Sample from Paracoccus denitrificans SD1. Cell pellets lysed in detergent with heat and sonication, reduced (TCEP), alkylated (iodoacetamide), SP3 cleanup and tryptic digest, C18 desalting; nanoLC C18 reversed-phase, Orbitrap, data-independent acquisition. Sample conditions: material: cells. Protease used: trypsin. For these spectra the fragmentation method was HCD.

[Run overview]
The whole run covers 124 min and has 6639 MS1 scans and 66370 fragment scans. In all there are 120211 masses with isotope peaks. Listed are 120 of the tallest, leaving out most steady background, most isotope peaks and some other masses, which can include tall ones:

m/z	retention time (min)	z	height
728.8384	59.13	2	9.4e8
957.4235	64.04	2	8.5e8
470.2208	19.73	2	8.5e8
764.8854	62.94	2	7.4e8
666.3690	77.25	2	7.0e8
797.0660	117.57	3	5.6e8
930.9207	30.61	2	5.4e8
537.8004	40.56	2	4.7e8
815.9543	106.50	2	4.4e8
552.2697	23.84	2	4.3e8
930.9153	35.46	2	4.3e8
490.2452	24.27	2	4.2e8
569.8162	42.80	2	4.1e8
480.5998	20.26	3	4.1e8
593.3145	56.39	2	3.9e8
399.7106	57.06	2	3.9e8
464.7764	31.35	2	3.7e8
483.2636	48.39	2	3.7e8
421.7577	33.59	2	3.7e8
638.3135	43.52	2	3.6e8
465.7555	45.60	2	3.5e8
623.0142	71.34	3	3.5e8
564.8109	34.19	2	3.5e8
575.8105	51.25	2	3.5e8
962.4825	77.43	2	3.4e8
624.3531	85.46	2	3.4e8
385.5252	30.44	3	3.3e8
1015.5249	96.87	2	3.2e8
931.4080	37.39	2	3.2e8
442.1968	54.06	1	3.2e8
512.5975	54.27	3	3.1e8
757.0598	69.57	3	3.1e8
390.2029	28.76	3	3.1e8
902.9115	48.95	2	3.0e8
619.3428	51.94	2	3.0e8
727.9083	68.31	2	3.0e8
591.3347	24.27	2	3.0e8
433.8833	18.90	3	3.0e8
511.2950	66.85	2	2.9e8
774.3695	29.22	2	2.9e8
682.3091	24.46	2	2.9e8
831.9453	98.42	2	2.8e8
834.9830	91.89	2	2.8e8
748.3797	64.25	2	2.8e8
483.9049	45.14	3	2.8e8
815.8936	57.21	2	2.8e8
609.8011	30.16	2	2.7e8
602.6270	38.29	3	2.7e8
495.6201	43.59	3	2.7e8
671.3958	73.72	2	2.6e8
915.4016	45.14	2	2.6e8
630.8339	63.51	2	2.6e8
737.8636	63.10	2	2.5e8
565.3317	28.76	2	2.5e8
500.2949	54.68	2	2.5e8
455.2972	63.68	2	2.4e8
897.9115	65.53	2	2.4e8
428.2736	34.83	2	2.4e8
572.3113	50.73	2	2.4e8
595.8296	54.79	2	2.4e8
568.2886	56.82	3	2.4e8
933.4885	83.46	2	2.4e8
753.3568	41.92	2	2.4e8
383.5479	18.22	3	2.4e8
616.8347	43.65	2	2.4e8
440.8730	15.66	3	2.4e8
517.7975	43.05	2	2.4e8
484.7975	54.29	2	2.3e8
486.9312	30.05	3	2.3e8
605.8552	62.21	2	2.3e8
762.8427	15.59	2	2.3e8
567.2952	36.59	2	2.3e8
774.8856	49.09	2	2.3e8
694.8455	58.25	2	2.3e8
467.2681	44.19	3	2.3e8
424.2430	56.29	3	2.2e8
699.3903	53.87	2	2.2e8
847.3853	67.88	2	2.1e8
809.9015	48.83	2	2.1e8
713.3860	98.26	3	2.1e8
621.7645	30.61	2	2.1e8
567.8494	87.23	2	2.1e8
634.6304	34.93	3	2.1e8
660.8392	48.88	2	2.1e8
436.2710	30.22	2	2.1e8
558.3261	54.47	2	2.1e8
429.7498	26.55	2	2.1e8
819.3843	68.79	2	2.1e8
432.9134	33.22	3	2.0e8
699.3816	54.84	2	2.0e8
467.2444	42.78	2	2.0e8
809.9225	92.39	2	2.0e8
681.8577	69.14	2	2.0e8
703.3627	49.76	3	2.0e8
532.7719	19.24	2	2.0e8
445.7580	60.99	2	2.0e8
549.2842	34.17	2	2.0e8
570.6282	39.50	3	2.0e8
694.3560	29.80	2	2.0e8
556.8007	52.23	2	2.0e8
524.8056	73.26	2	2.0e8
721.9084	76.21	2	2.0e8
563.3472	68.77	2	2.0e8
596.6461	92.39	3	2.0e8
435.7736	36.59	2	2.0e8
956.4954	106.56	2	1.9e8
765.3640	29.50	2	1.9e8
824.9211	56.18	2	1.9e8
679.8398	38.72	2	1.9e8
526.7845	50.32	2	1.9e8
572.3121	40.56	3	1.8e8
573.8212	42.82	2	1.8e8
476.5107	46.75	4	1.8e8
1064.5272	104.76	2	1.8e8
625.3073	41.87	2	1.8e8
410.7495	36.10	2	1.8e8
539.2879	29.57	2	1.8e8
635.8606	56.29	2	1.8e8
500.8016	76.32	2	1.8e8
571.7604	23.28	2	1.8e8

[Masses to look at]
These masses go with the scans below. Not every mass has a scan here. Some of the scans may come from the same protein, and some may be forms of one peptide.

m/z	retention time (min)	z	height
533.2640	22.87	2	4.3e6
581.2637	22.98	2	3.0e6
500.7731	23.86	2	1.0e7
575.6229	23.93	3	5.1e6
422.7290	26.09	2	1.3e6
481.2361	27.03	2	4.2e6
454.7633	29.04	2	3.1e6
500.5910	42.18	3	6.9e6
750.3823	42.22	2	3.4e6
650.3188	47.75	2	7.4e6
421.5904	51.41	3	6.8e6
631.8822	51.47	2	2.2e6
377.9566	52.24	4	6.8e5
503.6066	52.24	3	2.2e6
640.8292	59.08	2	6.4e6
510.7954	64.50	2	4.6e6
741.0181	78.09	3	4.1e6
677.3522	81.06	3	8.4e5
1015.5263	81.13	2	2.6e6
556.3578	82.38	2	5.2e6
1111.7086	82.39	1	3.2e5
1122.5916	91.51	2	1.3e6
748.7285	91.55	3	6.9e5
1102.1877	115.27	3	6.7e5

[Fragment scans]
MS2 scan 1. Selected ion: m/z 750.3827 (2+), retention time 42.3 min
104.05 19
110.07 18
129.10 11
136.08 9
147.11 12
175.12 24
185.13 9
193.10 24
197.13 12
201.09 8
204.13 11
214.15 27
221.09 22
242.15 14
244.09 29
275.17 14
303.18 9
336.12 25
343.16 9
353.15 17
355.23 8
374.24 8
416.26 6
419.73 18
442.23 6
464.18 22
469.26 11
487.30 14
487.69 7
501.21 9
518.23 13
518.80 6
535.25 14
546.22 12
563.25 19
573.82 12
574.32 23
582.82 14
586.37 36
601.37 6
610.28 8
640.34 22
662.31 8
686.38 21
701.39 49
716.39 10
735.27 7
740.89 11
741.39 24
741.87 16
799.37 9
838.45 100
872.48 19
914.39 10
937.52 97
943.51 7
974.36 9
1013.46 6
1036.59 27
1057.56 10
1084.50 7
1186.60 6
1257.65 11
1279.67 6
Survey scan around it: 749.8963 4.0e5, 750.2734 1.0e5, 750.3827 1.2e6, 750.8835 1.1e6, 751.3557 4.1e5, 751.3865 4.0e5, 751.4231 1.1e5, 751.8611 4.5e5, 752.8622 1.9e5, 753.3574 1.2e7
Proposed peptides:
#1 GYDQVVHDVAIQR (99%)
Ion assignments: Imm-H = 110.07; Imm-Y = 136.08; y1 = 175.12; AI internal = 185.13; a2 = 193.10; b2 = 221.09; DQ internal = 244.09; y2 = 303.18; b3 = 336.12; DQV internal = 343.16; y3 = 416.26; y7²⁺ = 419.73; b4 = 464.18; y8²⁺ = 469.26; y4 = 487.30; y9²⁺ = 518.80; a5 = 535.25; b5-NH3 = 546.22; b5 = 563.25; y10-H2O²⁺ = 573.82; y10-NH3²⁺ = 574.32; y10²⁺ = 582.82; y5 = 586.37; y11²⁺ = 640.34; b6 = 662.31; y6 = 701.39; p-H2O²⁺ = 741.39; p-NH3²⁺ = 741.87; b7 = 799.37; y7 = 838.45; y8 = 937.52; b9 = 1013.46; y9 = 1036.59; b10 = 1084.50; y11 = 1279.67
Probable second peptide in the scan: QIAENAGVDGAVVAGK, 2+, precursor 749.90. Ions: y1 = 147.11; y2 = 204.13; b2 = 242.15; y3 = 275.17; y4 = 374.24; b4 = 442.23; y7 = 601.37; y8 = 716.39; y10 = 872.48; y12 = 1057.56; y13 = 1186.60

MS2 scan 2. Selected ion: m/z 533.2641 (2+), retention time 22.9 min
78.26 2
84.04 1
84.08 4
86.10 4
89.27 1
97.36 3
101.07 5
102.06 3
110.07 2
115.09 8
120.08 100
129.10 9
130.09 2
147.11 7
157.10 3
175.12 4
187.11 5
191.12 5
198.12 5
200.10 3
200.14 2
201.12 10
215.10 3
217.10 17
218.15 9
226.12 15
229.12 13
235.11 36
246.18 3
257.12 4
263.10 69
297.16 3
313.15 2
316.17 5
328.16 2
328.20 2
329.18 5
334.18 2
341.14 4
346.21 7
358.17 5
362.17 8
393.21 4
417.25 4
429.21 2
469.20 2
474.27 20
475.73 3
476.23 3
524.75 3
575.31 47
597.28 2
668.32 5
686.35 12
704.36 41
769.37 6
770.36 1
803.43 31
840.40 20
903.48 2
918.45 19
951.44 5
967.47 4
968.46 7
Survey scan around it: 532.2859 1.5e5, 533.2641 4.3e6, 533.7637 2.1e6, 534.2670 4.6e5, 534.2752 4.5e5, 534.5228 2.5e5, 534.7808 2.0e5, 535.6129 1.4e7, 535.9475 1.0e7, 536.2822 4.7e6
Proposed peptides:
#1 FDVETGAQAK (99%)
Ion assignments: Imm-E-H2O = 84.04; Imm-K-NH3 = 84.08; Imm-Q = 101.07; Imm-E = 102.06; Imm-F = 120.08; y1-H2O = 129.10; y1-NH3 = 130.09; y1 = 147.11; DV-CO internal = 187.11; AQ internal = 200.10; y2-H2O = 200.14; y2-NH3 = 201.12; DV internal = 215.10; y2 = 218.15; VE internal = 229.12; a2 = 235.11; GAQ internal = 257.12; b2 = 263.10; GAQA internal = 328.16; y3-H2O = 328.20; y3-NH3 = 329.18; a3 = 334.18; y3 = 346.21; TGAQ internal = 358.17; b3 = 362.17; y8-H2O²⁺ = 393.21; y4 = 417.25; y5 = 474.27; p-NH3²⁺ = 524.75; y6 = 575.31; y7-H2O = 686.35; y7 = 704.36; y8 = 803.43; y9 = 918.45

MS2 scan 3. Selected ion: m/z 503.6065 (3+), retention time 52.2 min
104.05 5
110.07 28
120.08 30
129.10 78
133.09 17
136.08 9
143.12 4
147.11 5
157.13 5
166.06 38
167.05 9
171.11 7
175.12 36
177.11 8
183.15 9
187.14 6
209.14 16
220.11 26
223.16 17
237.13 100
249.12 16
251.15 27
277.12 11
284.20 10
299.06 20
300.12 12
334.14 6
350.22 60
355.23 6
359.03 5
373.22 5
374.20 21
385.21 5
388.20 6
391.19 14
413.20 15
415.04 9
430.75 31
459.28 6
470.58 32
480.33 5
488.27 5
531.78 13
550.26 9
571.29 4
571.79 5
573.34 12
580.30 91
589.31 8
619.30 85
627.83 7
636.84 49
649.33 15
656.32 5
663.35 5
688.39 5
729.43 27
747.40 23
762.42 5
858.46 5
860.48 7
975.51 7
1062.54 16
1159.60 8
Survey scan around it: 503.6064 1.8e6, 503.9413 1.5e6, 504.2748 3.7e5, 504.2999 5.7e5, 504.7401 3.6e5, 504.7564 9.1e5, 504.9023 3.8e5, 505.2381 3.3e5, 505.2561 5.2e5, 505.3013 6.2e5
Proposed peptides:
#1 VHLPSDLKDLTDR (99%)
Ion assignments: Imm-H = 110.07; y1 = 175.12; a2 = 209.14; HL-CO internal = 223.16; b2 = 237.13; HL internal = 251.15; PSD internal = 300.12; b3 = 350.22; y6²⁺ = 374.20; y3 = 391.19; LPSD internal = 413.20; y7²⁺ = 430.75; y12³⁺ = 470.58; y9²⁺ = 531.78; y10-H2O²⁺ = 571.29; y10-NH3²⁺ = 571.79; y10²⁺ = 580.30; y5 = 619.30; y11-H2O²⁺ = 627.83; y11²⁺ = 636.84; b6 = 649.33; PSDLKD internal = 656.32; y6 = 747.40; b7 = 762.42; y7 = 860.48; y8 = 975.51; y9 = 1062.54; y10 = 1159.60

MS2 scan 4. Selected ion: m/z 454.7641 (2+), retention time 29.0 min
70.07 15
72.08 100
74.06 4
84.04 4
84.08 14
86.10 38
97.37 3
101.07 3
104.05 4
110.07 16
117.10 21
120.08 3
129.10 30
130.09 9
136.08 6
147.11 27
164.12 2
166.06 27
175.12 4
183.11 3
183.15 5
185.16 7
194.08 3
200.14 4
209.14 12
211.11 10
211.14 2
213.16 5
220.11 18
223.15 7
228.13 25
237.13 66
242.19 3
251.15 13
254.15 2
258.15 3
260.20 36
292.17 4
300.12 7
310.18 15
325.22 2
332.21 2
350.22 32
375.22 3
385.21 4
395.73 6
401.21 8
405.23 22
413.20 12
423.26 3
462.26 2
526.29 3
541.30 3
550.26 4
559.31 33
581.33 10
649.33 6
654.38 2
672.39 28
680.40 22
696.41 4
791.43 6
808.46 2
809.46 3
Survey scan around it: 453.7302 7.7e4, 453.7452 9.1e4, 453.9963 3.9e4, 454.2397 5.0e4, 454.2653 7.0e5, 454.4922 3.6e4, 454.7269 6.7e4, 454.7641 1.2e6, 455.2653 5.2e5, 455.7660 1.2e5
Compared with scan 3, this peptide measures about 600.28 Da lighter. The peaks in common include that scan's b2, b3 and b6. Moved by the same mass: scan 3's y6 to 147.11 (y1 here), y7 to 260.20 (y2 here), y8 to 375.22 (y3 here), y9 to 462.26 (y4 here), y10 to 559.31 (y5 here).
Proposed peptides:
#1 VHLPSDLK (99%)
Ion assignments: Imm-P = 70.07; Imm-V = 72.08; Imm-K-NH3 = 84.08; Imm-L/I = 86.10; Imm-H = 110.07; y1-H2O = 129.10; y1-NH3 = 130.09; y1 = 147.11; LP-CO internal = 183.15; a2 = 209.14; LP internal = 211.14; HL-CO internal = 223.15; b2 = 237.13; y2-H2O = 242.19; HL internal = 251.15; y2 = 260.20; PSD internal = 300.12; b3-H2O = 332.21; b3 = 350.22; y3 = 375.22; y7²⁺ = 405.23; LPSD internal = 413.20; y4 = 462.26; y5-H2O = 541.30; y5 = 559.31; b6 = 649.33; y6-H2O = 654.38; y6 = 672.39; y7 = 809.46

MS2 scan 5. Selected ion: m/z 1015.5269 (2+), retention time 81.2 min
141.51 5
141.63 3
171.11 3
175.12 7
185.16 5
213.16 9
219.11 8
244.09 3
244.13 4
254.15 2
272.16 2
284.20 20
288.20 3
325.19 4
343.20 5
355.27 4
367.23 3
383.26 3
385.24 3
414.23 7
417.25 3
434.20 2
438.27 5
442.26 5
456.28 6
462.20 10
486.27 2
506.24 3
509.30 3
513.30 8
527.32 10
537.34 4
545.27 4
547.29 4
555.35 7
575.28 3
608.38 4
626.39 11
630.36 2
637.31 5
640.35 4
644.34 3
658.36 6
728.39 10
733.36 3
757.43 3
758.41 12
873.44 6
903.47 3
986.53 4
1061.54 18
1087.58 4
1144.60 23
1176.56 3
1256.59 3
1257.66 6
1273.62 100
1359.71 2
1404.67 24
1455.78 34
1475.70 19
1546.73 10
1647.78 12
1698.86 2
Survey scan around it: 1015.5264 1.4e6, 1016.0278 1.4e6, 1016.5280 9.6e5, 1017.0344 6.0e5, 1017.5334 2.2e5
Proposed peptides:
#1 IVAVTAAMPDGTGLNLMAER (99%)
Ion assignments: VA internal = 171.11; y1 = 175.12; a2 = 185.16; b2 = 213.16; TAA internal = 244.13; AVT-H2O internal = 254.15; AVT internal = 272.16; b3 = 284.20; AVTA internal = 343.20; a4 = 355.27; b4 = 383.26; y4 = 506.24; b6-H2O = 537.34; b6 = 555.35; b7-H2O = 608.38; b7 = 626.39; y12²⁺ = 637.31; y6 = 733.36; b8 = 757.43; y8 = 903.47; y10 = 1061.54; y11 = 1176.56; y12-NH3 = 1256.59; y12 = 1273.62; y13 = 1404.67; y14 = 1475.70; y15 = 1546.73; y16 = 1647.78

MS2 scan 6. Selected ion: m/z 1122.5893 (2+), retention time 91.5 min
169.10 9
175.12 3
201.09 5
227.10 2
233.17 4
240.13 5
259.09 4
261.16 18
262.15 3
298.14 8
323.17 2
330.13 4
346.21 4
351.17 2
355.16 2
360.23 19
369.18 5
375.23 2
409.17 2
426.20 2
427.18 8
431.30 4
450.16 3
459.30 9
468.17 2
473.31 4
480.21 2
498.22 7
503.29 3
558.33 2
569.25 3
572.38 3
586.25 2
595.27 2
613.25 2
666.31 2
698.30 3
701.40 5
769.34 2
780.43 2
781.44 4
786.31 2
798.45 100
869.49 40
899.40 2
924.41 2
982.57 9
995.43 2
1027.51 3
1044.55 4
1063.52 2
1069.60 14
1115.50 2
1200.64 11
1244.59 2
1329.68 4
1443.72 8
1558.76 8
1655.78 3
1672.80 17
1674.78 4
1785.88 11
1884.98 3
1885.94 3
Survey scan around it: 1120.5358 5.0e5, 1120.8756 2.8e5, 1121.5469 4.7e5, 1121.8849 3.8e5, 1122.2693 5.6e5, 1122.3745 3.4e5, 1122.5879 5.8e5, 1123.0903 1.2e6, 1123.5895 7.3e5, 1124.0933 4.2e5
Proposed peptides:
#1 LFVVLNDNEMSIAPPTGALSR (99%)
Ion assignments: AP internal = 169.10; y1 = 175.12; a2 = 233.17; b2 = 261.16; y2 = 262.15; FVV internal = 346.21; b3 = 360.23; y3 = 375.23; a4 = 431.30; b4 = 459.30; y5 = 503.29; b5 = 572.38; y7 = 701.40; y8-H2O = 780.43; y8 = 798.45; y9 = 869.49; y10 = 982.57; b9-NH3 = 1027.51; b9 = 1044.55; y11 = 1069.60; y12 = 1200.64; b11-H2O = 1244.59; y13 = 1329.68; y14 = 1443.72; y15 = 1558.76; y16-NH3 = 1655.78; y16 = 1672.80; y17 = 1785.88

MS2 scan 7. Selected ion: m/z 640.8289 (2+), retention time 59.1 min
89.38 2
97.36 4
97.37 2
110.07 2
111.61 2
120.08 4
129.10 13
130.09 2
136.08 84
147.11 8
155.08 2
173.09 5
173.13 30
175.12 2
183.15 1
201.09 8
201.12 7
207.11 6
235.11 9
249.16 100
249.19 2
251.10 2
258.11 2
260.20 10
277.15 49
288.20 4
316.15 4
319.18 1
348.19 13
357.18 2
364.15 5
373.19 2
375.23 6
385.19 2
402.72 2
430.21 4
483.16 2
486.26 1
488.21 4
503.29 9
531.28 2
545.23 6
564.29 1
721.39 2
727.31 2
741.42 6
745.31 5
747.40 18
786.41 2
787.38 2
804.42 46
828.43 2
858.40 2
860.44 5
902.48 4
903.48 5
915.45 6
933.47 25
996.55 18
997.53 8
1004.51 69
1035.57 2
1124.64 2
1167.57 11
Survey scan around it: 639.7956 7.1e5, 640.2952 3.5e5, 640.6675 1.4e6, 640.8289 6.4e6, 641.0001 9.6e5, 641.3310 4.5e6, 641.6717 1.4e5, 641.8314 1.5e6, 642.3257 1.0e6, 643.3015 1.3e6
Proposed peptides:
#1 LYAEGPFQDLK (99%)
Ion assignments: Imm-F = 120.08; y1-H2O = 129.10; y1-NH3 = 130.09; Imm-Y = 136.08; y1 = 147.11; GP internal = 155.08; AE-CO internal = 173.09; AE internal = 201.09; YA-CO internal = 207.11; YA internal = 235.11; a2 = 249.16; AEG internal = 258.11; y2 = 260.20; b2 = 277.15; b3 = 348.19; QDL internal = 357.18; YAE internal = 364.15; PFQ internal = 373.19; y3 = 375.23; y7²⁺ = 402.72; GPFQ internal = 430.21; y4-NH3 = 486.26; PFQD internal = 488.21; y4 = 503.29; y6 = 747.40; y7-H2O = 786.41; y7 = 804.42; y8-H2O = 915.45; y8 = 933.47; y9 = 1004.51; y10 = 1167.57

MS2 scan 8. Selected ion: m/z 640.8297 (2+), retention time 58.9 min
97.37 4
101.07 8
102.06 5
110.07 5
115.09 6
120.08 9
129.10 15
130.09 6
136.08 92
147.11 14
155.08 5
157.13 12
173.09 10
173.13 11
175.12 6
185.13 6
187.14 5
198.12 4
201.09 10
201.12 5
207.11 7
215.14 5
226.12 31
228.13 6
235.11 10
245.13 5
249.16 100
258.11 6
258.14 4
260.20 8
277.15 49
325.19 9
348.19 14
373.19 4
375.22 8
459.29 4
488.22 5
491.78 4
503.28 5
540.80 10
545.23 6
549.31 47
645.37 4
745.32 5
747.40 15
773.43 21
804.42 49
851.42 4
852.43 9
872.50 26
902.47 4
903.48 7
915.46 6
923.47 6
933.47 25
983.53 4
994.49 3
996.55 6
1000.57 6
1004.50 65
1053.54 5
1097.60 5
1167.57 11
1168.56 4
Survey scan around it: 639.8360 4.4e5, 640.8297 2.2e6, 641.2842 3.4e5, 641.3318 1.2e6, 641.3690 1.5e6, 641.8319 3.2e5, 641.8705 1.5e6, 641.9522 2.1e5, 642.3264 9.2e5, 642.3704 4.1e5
Same precursor as scan 7 and at about the same time. Shared peaks include that scan's y2, y3, y4, y6, y7, y8, y9 and y10.
Proposed peptides:
#1 LYAEGPFQDLK (99%)
Ion assignments: Imm-Q = 101.07; Imm-E = 102.06; Imm-F = 120.08; y1-H2O = 129.10; y1-NH3 = 130.09; Imm-Y = 136.08; y1 = 147.11; GP internal = 155.08; AE-CO internal = 173.09; AE internal = 201.09; YA-CO internal = 207.11; YA internal = 235.11; PF internal = 245.13; a2 = 249.16; AEG internal = 258.11; y2 = 260.20; b2 = 277.15; b3 = 348.19; PFQ internal = 373.19; y3 = 375.22; PFQD internal = 488.22; y4 = 503.28; y6 = 747.40; y7 = 804.42; y8-H2O = 915.46; y8 = 933.47; y9 = 1004.50; y10 = 1167.57
Probable second peptide in the scan: LAPQVGAWALQK, 2+, precursor 641.37. Ions: b2 = 185.13; y4 = 459.29; y5 = 645.37; y7 = 773.43; y8 = 872.50

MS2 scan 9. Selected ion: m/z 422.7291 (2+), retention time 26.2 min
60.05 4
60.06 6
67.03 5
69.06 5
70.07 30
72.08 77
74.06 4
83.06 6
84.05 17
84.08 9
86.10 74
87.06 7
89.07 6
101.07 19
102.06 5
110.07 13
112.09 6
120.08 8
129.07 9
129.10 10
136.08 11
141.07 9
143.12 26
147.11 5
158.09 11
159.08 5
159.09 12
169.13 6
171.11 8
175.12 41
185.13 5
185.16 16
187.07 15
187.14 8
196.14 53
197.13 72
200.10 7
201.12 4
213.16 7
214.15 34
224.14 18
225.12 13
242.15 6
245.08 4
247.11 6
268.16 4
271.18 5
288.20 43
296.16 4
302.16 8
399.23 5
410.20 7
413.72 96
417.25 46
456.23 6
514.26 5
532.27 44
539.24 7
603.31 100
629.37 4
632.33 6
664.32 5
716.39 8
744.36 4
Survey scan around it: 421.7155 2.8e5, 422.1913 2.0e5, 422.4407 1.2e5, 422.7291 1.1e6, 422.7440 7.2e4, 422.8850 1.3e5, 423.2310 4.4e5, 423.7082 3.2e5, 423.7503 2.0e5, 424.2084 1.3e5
Proposed peptides:
#1 QLADELR (99%)
Ion assignments: Imm-E-H2O = 84.05; Imm-L/I = 86.10; a1 = 101.07; Imm-E = 102.06; Imm-R-NH3 = 112.09; y1-NH3 = 158.09; AD-CO internal = 159.08; y1 = 175.12; LA internal = 185.13; AD internal = 187.07; a2 = 214.15; b2-H2O = 224.14; b2-NH3 = 225.12; b2 = 242.15; DE internal = 245.08; y2-NH3 = 271.18; y2 = 288.20; b3-NH3 = 296.16; y5²⁺ = 302.16; y3-H2O = 399.23; b4-H2O = 410.20; p-H2O²⁺ = 413.72; y3 = 417.25; y4-H2O = 514.26; y4 = 532.27; b5-H2O = 539.24; y5 = 603.31; y6 = 716.39

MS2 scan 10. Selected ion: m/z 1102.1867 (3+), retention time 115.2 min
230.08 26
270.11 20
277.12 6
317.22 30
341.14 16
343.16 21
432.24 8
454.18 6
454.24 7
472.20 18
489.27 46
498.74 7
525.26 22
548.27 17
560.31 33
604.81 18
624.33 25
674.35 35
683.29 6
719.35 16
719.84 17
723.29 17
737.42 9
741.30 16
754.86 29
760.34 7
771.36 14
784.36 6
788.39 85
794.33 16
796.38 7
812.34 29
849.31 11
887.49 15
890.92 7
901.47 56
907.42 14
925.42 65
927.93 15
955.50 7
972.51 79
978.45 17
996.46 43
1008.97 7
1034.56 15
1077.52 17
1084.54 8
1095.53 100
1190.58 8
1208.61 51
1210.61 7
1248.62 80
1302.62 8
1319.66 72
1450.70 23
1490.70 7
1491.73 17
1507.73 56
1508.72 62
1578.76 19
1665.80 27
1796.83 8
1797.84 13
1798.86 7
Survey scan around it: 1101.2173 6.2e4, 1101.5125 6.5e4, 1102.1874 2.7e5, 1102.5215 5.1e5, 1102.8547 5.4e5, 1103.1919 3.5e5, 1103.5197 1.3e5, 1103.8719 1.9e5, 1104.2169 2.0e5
Proposed peptides:
#1 ELGGDPGDAIAVIGDGAMSAGMAFEALNNAGDLGK (99%)
Ion assignments: GGD internal = 230.08; GDP internal = 270.11; FE internal = 277.12; y3 = 317.22; PGDA internal = 341.14; LGGD internal = 343.16; y4 = 432.24; b5 = 472.20; y5 = 489.27; PGDAIA internal = 525.26; y6 = 560.31; y7 = 674.35; b8-H2O = 723.29; b8 = 741.30; y8-NH3 = 771.36; y8 = 788.39; b9-H2O = 794.33; b9 = 812.34; y9 = 901.47; b10-H2O = 907.42; b10 = 925.42; y10-NH3 = 955.50; y10 = 972.51; b11-H2O = 978.45; b11 = 996.46; b12-H2O = 1077.52; y11-NH3 = 1084.54; b12 = 1095.53; y25²⁺ = 1190.58; b13 = 1208.61; y12 = 1248.62; y13-NH3 = 1302.62; y13 = 1319.66; y14 = 1450.70; b17-H2O = 1490.70; y15 = 1507.73; b17 = 1508.72; y16 = 1578.76; y17 = 1665.80; y18 = 1796.83; b20 = 1797.84

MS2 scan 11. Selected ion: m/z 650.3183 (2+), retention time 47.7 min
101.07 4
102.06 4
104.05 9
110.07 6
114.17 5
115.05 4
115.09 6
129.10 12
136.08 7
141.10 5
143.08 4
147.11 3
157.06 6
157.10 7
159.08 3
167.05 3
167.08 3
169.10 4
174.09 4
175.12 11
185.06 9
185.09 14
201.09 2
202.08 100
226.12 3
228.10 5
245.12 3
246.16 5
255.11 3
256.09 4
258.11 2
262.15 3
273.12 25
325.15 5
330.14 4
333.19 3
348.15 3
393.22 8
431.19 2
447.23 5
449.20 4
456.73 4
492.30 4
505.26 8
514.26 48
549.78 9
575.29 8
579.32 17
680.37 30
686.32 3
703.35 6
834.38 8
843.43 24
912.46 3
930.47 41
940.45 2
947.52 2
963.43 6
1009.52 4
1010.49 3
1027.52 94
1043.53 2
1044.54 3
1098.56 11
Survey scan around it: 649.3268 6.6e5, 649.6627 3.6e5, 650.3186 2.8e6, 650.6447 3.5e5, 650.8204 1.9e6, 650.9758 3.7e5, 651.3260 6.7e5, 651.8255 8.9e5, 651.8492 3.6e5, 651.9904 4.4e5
Proposed peptides:
#1 SNAPSYTSVFAR (99%)
Ion assignments: Imm-Y = 136.08; AP-CO internal = 141.10; PS-CO internal = 157.10; PS-H2O internal = 167.08; AP internal = 169.10; a2 = 174.09; y1 = 175.12; b2-NH3 = 185.06; PS internal = 185.09; b2 = 202.08; a3 = 245.12; y2 = 246.16; b3-H2O = 255.11; b3-NH3 = 256.09; b3 = 273.12; PSY-H2O internal = 330.14; PSY internal = 348.15; y3 = 393.22; PSYT internal = 449.20; y8-H2O²⁺ = 456.73; y4 = 492.30; y9-H2O²⁺ = 505.26; y9²⁺ = 514.26; y10²⁺ = 549.78; y5 = 579.32; y6 = 680.37; y7 = 843.43; y8-H2O = 912.46; y8 = 930.47; y9-H2O = 1009.52; y9-NH3 = 1010.49; y9 = 1027.52; y10 = 1098.56

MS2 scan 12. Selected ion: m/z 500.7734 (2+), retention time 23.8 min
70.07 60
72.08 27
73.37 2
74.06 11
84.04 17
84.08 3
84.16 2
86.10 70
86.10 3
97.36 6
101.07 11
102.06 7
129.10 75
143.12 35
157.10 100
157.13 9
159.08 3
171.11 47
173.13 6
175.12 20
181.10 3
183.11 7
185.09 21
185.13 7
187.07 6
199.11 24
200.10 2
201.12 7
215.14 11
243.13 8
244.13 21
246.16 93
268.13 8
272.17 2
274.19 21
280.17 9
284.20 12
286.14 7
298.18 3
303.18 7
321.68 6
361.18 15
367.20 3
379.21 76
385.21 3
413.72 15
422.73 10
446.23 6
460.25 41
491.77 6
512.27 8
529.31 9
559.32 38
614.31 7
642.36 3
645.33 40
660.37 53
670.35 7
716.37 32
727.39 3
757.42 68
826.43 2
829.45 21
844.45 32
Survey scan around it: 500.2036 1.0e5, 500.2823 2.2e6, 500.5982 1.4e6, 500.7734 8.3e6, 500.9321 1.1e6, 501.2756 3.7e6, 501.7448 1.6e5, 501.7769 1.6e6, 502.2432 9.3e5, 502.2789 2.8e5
Proposed peptides:
#1 GVSPTVVDAR (99%)
Ion assignments: Imm-P = 70.07; Imm-V = 72.08; Imm-T = 74.06; a2 = 129.10; b2 = 157.10; DA-CO internal = 159.08; PT-CO internal = 171.11; TV-CO internal = 173.13; y1 = 175.12; PT-H2O internal = 181.10; TV-H2O internal = 183.11; SP internal = 185.09; DA internal = 187.07; PT internal = 199.11; TV internal = 201.12; b3 = 244.13; y2 = 246.16; SPT-H2O internal = 268.13; y5²⁺ = 280.17; SPT internal = 286.14; PTV internal = 298.18; y6-H2O²⁺ = 321.68; y3 = 361.18; y7²⁺ = 379.21; VSPT internal = 385.21; y8-H2O²⁺ = 413.72; y8²⁺ = 422.73; y4 = 460.25; p-H2O²⁺ = 491.77; PTVVD internal = 512.27; y5 = 559.32; y6-H2O = 642.36; y6 = 660.37; y7 = 757.42; b9 = 826.43; y8 = 844.45

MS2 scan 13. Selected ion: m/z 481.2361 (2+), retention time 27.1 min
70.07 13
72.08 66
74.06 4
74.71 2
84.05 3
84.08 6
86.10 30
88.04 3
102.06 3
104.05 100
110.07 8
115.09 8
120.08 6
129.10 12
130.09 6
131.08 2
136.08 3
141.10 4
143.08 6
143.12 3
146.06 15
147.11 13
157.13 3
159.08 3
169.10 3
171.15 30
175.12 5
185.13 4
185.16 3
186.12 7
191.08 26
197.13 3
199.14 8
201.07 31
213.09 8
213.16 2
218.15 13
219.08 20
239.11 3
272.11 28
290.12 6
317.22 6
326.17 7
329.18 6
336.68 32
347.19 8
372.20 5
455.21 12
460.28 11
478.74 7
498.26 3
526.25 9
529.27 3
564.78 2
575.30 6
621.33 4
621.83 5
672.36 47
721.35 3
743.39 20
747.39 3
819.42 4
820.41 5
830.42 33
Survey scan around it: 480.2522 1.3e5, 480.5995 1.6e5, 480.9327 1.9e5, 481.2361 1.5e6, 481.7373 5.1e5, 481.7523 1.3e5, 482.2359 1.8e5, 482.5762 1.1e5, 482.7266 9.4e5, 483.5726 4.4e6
Proposed peptides:
#1 MSAPDIEAK (99%)
Ion assignments: Imm-P = 70.07; Imm-E-H2O = 84.05; Imm-K-NH3 = 84.08; Imm-L/I = 86.10; Imm-D = 88.04; Imm-E = 102.06; Imm-M = 104.05; y1-H2O = 129.10; y1-NH3 = 130.09; SA-CO internal = 131.08; AP-CO internal = 141.10; y1 = 147.11; SA internal = 159.08; AP internal = 169.10; a2 = 191.08; b2-H2O = 201.07; PD internal = 213.09; y2 = 218.15; b2 = 219.08; b3-H2O = 272.11; b3 = 290.12; PDI internal = 326.17; y3-H2O = 329.18; y6²⁺ = 336.68; y3 = 347.19; y7²⁺ = 372.20; PDIE internal = 455.21; y4 = 460.28; PDIEA internal = 526.25; y5 = 575.30; y6 = 672.36; y7 = 743.39; y8 = 830.42

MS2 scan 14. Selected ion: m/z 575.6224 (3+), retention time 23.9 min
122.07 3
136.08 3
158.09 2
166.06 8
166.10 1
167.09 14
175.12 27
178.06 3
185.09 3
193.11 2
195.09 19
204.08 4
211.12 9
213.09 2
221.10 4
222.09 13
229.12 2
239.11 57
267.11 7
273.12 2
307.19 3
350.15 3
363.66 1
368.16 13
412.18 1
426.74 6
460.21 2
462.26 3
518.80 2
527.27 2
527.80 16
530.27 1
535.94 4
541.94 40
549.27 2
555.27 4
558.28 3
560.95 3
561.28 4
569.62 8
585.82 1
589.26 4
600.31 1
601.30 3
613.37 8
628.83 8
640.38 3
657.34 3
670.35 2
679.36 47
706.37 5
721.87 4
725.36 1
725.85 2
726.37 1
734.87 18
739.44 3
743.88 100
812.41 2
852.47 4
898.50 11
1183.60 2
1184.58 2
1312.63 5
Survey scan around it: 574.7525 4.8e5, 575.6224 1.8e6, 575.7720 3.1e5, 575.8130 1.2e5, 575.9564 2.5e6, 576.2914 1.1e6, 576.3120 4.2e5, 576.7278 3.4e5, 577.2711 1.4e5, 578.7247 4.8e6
Proposed peptides:
#1 THETSDRPSTPILDR (99%)
Ion assignments: y1-NH3 = 158.09; y1 = 175.12; PS internal = 185.09; a2 = 211.12; b2-H2O = 221.10; LD internal = 229.12; b2 = 239.11; HE internal = 267.11; y2-NH3 = 273.12; y5²⁺ = 307.19; b3-H2O = 350.15; b3 = 368.16; y9-H2O²⁺ = 518.80; y9²⁺ = 527.80; y14³⁺ = 541.94; p-H2O³⁺ = 569.62; y5 = 613.37; y11²⁺ = 628.83; y12-H2O²⁺ = 670.35; y12²⁺ = 679.36; y13-H2O²⁺ = 734.87; y13²⁺ = 743.88; y14²⁺ = 812.41; y8 = 898.50

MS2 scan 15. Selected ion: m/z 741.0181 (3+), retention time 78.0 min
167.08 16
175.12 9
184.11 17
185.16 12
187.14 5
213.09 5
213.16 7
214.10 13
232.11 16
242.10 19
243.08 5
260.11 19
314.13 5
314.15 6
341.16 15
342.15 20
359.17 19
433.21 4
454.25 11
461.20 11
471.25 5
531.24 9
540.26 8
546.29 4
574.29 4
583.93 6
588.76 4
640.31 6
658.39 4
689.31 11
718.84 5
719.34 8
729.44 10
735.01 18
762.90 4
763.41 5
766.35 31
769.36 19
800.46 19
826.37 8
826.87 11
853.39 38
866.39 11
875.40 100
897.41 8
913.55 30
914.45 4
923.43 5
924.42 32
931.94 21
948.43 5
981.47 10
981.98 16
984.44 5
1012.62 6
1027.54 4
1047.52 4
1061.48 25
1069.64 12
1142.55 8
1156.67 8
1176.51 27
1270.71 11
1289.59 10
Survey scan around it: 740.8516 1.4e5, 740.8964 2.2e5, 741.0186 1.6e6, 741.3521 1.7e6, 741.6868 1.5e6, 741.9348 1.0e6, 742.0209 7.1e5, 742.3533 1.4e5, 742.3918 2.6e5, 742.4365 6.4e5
Proposed peptides:
#1 QMVLPDTFIDHASPEAMYR (99%)
Ion assignments: y1 = 175.12; VL-CO internal = 185.16; PD internal = 213.09; VL internal = 213.16; a2 = 232.11; b2-H2O = 242.10; b2-NH3 = 243.08; b2 = 260.11; PDT internal = 314.13; b3-H2O = 341.16; b3-NH3 = 342.15; b3 = 359.17; b4-H2O = 454.25; PDTF internal = 461.20; y9²⁺ = 531.24; y4 = 540.26; PDTFI internal = 574.29; y10²⁺ = 588.76; b11-H2O²⁺ = 640.31; PDTFID internal = 689.31; y12²⁺ = 718.84; b13-H2O²⁺ = 719.34; p-H2O³⁺ = 735.01; y6 = 766.35; y13²⁺ = 769.36; y14²⁺ = 826.87; y7 = 853.39; y15-H2O²⁺ = 866.39; y15²⁺ = 875.40; b8-H2O = 914.45; y16-NH3²⁺ = 923.43; y8 = 924.42; y16²⁺ = 931.94; y17²⁺ = 981.47; y17²⁺ M+1 = 981.98; b9-H2O = 1027.54; y9 = 1061.48; b10-H2O = 1142.55; y10 = 1176.51; y11 = 1289.59

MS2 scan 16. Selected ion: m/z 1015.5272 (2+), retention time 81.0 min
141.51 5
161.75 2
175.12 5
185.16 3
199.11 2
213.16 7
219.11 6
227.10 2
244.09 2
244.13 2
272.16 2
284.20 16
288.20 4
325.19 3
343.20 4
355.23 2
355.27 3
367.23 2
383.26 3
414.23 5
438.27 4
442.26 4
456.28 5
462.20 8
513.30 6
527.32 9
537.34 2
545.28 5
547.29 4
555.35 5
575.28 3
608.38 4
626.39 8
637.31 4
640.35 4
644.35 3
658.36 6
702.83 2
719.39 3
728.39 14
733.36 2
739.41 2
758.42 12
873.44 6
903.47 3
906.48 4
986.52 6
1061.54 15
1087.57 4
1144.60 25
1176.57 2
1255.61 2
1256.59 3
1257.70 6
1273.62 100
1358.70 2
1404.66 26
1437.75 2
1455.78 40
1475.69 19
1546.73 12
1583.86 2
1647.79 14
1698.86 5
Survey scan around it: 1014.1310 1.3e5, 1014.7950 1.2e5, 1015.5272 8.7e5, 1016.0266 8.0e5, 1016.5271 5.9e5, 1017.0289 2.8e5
Same precursor as scan 5 and at about the same time. The peaks in common include scan 5's y10, y11, y12, y12²⁺, y13, y14, y15 and y16.
Proposed peptides:
#1 IVAVTAAMPDGTGLNLMAER (99%)
Ion assignments: y1 = 175.12; a2 = 185.16; b2 = 213.16; TAA internal = 244.13; AVT internal = 272.16; b3 = 284.20; AVTA internal = 343.20; a4 = 355.27; b4 = 383.26; b6-H2O = 537.34; b6 = 555.35; b7-H2O = 608.38; y12²⁺ = 637.31; y13²⁺ = 702.83; y6 = 733.36; b8-H2O = 739.41; y8 = 903.47; y10 = 1061.54; y11 = 1176.57; y12-H2O = 1255.61; y12-NH3 = 1256.59; y12 = 1273.62; y13 = 1404.66; y14 = 1475.69; y15 = 1546.73; y16 = 1647.79

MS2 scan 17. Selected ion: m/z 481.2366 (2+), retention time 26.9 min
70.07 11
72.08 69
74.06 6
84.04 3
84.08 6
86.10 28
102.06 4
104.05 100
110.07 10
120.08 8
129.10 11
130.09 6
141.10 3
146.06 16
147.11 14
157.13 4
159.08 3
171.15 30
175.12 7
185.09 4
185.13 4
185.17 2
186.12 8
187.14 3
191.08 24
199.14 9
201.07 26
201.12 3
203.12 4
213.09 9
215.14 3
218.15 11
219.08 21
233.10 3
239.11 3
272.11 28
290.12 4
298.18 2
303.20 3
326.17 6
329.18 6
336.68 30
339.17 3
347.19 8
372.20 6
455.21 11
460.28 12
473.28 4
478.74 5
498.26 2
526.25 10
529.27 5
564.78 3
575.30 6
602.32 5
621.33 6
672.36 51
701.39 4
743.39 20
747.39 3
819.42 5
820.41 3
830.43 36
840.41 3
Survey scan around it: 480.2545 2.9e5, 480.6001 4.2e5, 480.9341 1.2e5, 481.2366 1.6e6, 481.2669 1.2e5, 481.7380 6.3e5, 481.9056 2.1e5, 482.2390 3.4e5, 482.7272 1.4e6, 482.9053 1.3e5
The same precursor as scan 13 and at about the same time. Shared peaks include scan 13's y3, y4, y5, y6, y6²⁺, y7, y7²⁺ and y8.
Proposed peptides:
#1 MSAPDIEAK (99%)
Ion assignments: Imm-P = 70.07; Imm-E-H2O = 84.04; Imm-K-NH3 = 84.08; Imm-L/I = 86.10; Imm-E = 102.06; Imm-M = 104.05; y1-H2O = 129.10; y1-NH3 = 130.09; y1 = 147.11; SA internal = 159.08; PD-CO internal = 185.09; a2 = 191.08; b2-H2O = 201.07; y2-NH3 = 201.12; PD internal = 213.09; y2 = 218.15; b2 = 219.08; b3-H2O = 272.11; b3 = 290.12; PDI internal = 326.17; y3-H2O = 329.18; y6²⁺ = 336.68; y3 = 347.19; y7²⁺ = 372.20; PDIE internal = 455.21; y4 = 460.28; PDIEA internal = 526.25; y5 = 575.30; y6 = 672.36; y7 = 743.39; y8 = 830.43

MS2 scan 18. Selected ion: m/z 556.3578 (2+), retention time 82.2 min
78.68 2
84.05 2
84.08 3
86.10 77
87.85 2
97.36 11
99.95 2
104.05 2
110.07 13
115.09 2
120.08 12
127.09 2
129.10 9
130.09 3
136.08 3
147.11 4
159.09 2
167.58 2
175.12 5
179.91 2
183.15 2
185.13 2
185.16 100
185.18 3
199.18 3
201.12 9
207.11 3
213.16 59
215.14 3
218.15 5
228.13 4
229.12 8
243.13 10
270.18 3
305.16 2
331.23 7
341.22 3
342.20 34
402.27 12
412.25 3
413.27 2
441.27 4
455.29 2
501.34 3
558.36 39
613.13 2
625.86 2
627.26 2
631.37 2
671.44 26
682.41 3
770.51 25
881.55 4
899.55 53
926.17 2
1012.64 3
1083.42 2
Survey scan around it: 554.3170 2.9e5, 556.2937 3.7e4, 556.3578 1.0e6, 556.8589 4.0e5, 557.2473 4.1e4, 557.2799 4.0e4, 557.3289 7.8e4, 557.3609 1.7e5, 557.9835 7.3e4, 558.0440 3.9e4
Proposed peptides:
#1 VLEVLGVALAK (99%)
Ion assignments: Imm-E-H2O = 84.05; Imm-K-NH3 = 84.08; Imm-L/I = 86.10; y1-H2O = 129.10; y1-NH3 = 130.09; y1 = 147.11; AL internal = 185.13; a2 = 185.16; y2-NH3 = 201.12; b2 = 213.16; LE-CO internal = 215.14; y2 = 218.15; GVA internal = 228.13; EV internal = 229.12; LE internal = 243.13; VLG internal = 270.18; y3 = 331.23; LGVA internal = 341.22; b3 = 342.20; y4 = 402.27; a4 = 413.27; b4 = 441.27; LEVL internal = 455.29; y5 = 501.34; y6 = 558.36; y7 = 671.44; y8 = 770.51; y9-H2O = 881.55; y9 = 899.55; y10 = 1012.64

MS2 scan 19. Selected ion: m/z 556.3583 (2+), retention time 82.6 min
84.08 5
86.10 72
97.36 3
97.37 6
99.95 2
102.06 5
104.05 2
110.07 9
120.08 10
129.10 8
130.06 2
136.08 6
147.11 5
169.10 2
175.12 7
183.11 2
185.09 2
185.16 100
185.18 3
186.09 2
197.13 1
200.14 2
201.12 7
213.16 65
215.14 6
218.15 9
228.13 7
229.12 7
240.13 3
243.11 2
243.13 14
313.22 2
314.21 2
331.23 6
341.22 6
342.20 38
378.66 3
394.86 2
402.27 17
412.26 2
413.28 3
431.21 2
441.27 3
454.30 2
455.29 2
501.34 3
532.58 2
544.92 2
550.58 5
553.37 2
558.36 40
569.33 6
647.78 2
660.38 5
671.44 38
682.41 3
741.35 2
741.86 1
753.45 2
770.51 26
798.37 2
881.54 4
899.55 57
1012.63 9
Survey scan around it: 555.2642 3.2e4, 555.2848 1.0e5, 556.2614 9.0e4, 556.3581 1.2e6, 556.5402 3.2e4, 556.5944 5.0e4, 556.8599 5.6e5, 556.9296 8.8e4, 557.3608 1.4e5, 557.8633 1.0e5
Same precursor as scan 18 and at about the same time. The peaks in common include that scan's y3, y4, y5, y6, y7, y8, y9 and y10.
Proposed peptides:
#1 VLEVLGVALAK (99%)
Ion assignments: Imm-K-NH3 = 84.08; Imm-L/I = 86.10; Imm-E = 102.06; y1-H2O = 129.10; y1 = 147.11; a2 = 185.16; y2-H2O = 200.14; y2-NH3 = 201.12; b2 = 213.16; LE-CO internal = 215.14; y2 = 218.15; GVA internal = 228.13; EV internal = 229.12; LE internal = 243.13; y3-H2O = 313.22; a3 = 314.21; y3 = 331.23; LGVA internal = 341.22; b3 = 342.20; y4 = 402.27; a4 = 413.28; b4 = 441.27; LEVL internal = 455.29; y5 = 501.34; y6 = 558.36; y7 = 671.44; y8 = 770.51; y9-H2O = 881.54; y9 = 899.55; y10 = 1012.63

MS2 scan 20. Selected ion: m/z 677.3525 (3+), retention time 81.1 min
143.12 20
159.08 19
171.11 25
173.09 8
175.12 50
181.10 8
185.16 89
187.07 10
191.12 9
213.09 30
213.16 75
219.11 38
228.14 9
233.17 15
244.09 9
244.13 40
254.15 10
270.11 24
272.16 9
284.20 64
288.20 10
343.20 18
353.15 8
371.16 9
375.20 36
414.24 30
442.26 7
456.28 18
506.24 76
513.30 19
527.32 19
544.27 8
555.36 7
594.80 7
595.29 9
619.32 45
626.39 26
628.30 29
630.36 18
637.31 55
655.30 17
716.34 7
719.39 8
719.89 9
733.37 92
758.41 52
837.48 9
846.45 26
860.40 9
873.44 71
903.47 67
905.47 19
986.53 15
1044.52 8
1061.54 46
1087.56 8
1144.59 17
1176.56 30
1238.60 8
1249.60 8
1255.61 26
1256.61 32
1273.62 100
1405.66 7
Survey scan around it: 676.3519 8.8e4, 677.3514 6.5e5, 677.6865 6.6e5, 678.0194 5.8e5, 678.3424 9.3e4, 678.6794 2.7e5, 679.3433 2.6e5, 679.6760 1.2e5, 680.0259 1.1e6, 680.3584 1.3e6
Same neutral mass as scan 5, at another charge and at about the same time. Shared peaks include scan 5's y1, y4, y6, y8, y10, y11, y12 and y12²⁺.
Proposed peptides:
#1 IVAVTAAMPDGTGLNLMAER (99%)
Ion assignments: VA-CO internal = 143.12; GT internal = 159.08; VA internal = 171.11; TA internal = 173.09; y1 = 175.12; a2 = 185.16; PD internal = 213.09; b2 = 213.16; LN internal = 228.14; TAA internal = 244.13; AVT-H2O internal = 254.15; PDG internal = 270.11; AVT internal = 272.16; b3 = 284.20; AVTA internal = 343.20; PDGT internal = 371.16; y3 = 375.20; y4 = 506.24; b6 = 555.36; y5 = 619.32; b7 = 626.39; y12-H2O²⁺ = 628.30; y12²⁺ = 637.31; y6-NH3 = 716.34; y6 = 733.37; y7 = 846.45; y8 = 903.47; y10-NH3 = 1044.52; y10 = 1061.54; y11 = 1176.56; y12-H2O = 1255.61; y12-NH3 = 1256.61; y12 = 1273.62

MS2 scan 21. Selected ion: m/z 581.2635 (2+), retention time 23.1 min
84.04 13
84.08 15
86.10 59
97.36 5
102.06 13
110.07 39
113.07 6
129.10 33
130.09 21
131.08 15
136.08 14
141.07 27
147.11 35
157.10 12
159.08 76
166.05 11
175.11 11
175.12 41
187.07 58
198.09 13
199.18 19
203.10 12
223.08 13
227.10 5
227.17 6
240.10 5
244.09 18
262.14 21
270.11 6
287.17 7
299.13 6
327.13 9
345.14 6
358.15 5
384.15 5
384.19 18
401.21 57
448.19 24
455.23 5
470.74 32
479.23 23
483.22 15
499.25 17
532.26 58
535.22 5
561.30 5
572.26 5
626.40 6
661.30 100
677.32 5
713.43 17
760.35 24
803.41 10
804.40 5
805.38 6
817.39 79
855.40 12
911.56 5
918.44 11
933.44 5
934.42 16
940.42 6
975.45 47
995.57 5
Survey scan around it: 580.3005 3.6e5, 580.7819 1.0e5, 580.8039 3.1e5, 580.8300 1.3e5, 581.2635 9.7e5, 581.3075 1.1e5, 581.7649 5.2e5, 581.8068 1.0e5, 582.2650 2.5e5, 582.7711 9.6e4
Proposed peptides:
#1 GEGTGVEMPER (99%)
Ion assignments: Imm-E-H2O = 84.04; Imm-E = 102.06; GV-CO internal = 129.10; GV internal = 157.10; a2 = 159.08; y1 = 175.12; b2 = 187.07; PE internal = 227.10; b3 = 244.09; b4-H2O = 327.13; b4 = 345.14; y3-NH3 = 384.19; y3 = 401.21; y9-H2O²⁺ = 479.23; b6-H2O = 483.22; y4 = 532.26; p-H2O²⁺ = 572.26; y5 = 661.30; y7 = 817.39; y8 = 918.44; y9 = 975.45

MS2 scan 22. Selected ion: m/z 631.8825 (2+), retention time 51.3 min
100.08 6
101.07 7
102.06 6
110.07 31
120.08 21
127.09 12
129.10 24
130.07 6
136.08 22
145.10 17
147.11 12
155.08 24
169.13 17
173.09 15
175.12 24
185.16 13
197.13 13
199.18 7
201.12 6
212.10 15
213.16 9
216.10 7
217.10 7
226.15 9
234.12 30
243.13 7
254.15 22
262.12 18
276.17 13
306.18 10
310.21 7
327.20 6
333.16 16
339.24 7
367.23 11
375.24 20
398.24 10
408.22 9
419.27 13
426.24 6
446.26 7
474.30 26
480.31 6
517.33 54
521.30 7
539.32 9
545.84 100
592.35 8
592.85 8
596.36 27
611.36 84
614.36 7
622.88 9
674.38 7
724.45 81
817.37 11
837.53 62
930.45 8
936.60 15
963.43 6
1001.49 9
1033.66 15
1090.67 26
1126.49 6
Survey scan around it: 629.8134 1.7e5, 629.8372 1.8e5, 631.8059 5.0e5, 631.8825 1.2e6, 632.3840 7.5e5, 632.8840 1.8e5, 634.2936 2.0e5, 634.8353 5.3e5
Proposed peptides:
#1 ATGPVLLHVVTR (99%)
Ion assignments: Imm-H = 110.07; a2 = 145.10; b2-H2O = 155.08; PV-CO internal = 169.13; b2 = 173.09; y1 = 175.12; VL-CO internal = 185.16; PV internal = 197.13; VT internal = 201.12; b3-H2O = 212.10; VL internal = 213.16; GPV internal = 254.15; y2 = 276.17; PVL internal = 310.21; GPVL internal = 367.23; y3 = 375.24; a5 = 398.24; b5-H2O = 408.22; y7²⁺ = 419.27; b5 = 426.24; y4 = 474.30; y9²⁺ = 517.33; b6-H2O = 521.30; b6 = 539.32; y10²⁺ = 545.84; y11²⁺ = 596.36; y5 = 611.36; p-H2O²⁺ = 622.88; y6 = 724.45; y7 = 837.53; y8 = 936.60; y9 = 1033.66; y10 = 1090.67

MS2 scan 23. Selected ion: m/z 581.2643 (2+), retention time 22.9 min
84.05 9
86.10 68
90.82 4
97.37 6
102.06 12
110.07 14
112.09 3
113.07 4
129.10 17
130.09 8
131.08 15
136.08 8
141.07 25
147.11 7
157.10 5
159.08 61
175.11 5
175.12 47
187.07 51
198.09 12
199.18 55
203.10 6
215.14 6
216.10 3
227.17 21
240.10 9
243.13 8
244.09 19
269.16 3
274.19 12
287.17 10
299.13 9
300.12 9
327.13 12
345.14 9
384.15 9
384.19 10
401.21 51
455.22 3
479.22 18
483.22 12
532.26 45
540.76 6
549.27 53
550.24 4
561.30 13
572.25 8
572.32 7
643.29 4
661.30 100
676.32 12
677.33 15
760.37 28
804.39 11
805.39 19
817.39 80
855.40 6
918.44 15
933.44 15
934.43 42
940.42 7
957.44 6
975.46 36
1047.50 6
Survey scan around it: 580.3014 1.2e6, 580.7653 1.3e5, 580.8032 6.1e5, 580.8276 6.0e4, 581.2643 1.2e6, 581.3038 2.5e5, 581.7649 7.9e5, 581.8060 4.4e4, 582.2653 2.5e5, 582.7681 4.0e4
The same precursor as scan 21 and at about the same time. The peaks in common include that scan's b4, y1, y3, y4, y5, y7, y8 and y9.
Proposed peptides:
#1 GEGTGVEMPER (99%)
Ion assignments: Imm-E-H2O = 84.05; Imm-E = 102.06; Imm-R-NH3 = 112.09; GV-CO internal = 129.10; GV internal = 157.10; a2 = 159.08; y1 = 175.12; b2 = 187.07; a3 = 216.10; b3 = 244.09; b4-H2O = 327.13; b4 = 345.14; b5-H2O = 384.15; y3-NH3 = 384.19; y3 = 401.21; y9-H2O²⁺ = 479.22; b6-H2O = 483.22; y4 = 532.26; p-H2O²⁺ = 572.25; y5-H2O = 643.29; y5 = 661.30; y6 = 760.37; y7 = 817.39; y8 = 918.44; y9-H2O = 957.44; y9 = 975.46

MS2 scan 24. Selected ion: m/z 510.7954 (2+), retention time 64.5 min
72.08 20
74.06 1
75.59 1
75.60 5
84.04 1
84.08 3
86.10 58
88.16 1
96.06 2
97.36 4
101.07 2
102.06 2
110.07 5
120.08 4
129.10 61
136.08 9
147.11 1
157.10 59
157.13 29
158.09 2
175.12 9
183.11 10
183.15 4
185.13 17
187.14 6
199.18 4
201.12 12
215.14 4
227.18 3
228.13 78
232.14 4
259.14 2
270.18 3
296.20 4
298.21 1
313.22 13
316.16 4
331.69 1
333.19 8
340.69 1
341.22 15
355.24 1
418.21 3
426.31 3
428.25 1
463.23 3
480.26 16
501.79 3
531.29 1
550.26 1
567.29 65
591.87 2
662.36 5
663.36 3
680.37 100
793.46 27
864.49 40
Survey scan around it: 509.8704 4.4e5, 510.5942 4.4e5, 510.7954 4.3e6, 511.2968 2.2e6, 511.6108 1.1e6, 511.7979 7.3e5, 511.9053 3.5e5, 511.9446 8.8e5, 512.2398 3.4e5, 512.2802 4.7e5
Proposed peptides:
#1 GVAILSFGTR (99%)
Ion assignments: Imm-V = 72.08; Imm-T = 74.06; Imm-L/I = 86.10; Imm-F = 120.08; a2 = 129.10; b2 = 157.10; AI-CO internal = 157.13; y1-NH3 = 158.09; y1 = 175.12; LS-H2O internal = 183.11; AI internal = 185.13; IL-CO internal = 199.18; LS internal = 201.12; IL internal = 227.18; b3 = 228.13; y2-NH3 = 259.14; AIL internal = 298.21; a4 = 313.22; y3-NH3 = 316.16; y6-H2O²⁺ = 331.69; y3 = 333.19; y6²⁺ = 340.69; b4 = 341.22; y4-NH3 = 463.23; y4 = 480.26; p-H2O²⁺ = 501.79; y5-NH3 = 550.26; y5 = 567.29; y6-H2O = 662.36; y6 = 680.37; y7 = 793.46; y8 = 864.49

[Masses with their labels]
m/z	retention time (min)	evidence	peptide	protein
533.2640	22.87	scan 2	FDVETGAQAK	dxs
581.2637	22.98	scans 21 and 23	GEGTGVEMPER	dxs
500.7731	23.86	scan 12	GVSPTVVDAR	dxs
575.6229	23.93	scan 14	THETSDRPSTPILDR	dxs
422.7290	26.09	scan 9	QLADELR	dxs
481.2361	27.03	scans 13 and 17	MSAPDIEAK	dxs
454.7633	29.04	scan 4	VHLPSDLK	dxs
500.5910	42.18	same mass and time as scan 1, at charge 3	GYDQVVHDVAIQR	dxs
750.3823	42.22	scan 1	GYDQVVHDVAIQR	dxs
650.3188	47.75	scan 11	SNAPSYTSVFAR	dxs
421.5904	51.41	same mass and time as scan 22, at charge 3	ATGPVLLHVVTR	dxs
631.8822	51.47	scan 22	ATGPVLLHVVTR	dxs
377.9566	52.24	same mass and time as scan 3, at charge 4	VHLPSDLKDLTDR	dxs
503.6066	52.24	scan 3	VHLPSDLKDLTDR	dxs
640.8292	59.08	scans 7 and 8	LYAEGPFQDLK	dxs
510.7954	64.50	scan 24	GVAILSFGTR	dxs
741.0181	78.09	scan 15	QMVLPDTFIDHASPEAMYR	dxs
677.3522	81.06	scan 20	IVAVTAAMPDGTGLNLMAER	dxs
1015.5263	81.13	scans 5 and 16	IVAVTAAMPDGTGLNLMAER	dxs
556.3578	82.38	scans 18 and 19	VLEVLGVALAK	dxs
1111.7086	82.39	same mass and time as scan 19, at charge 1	VLEVLGVALAK	dxs
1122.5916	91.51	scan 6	LFVVLNDNEMSIAPPTGALSR	dxs
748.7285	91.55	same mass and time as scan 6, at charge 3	LFVVLNDNEMSIAPPTGALSR	dxs
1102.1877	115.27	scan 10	ELGGDPGDAIAVIGDGAMSAGMAFEALNNAGDLGK	dxs

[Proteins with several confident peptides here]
- Scans 1, 2, 3, 4, 5, 6, 7, 8, 9, 10, 11, 12, 13, 14, 15, 16, 17, 18, 19, 20, 21, 22, 23 and 24: 18 peptides of 1-deoxy-D-xylulose-5-phosphate synthase (dxs, A1AZ20). These scans cover residues 2-29, 33-39, 141-175, 177-197, 202-212, 277-288, 309-318, 321-332, 344-363, 404-416, 484-494, 511-520, 535-544, 597-615 and 619-638 of its 640 residues.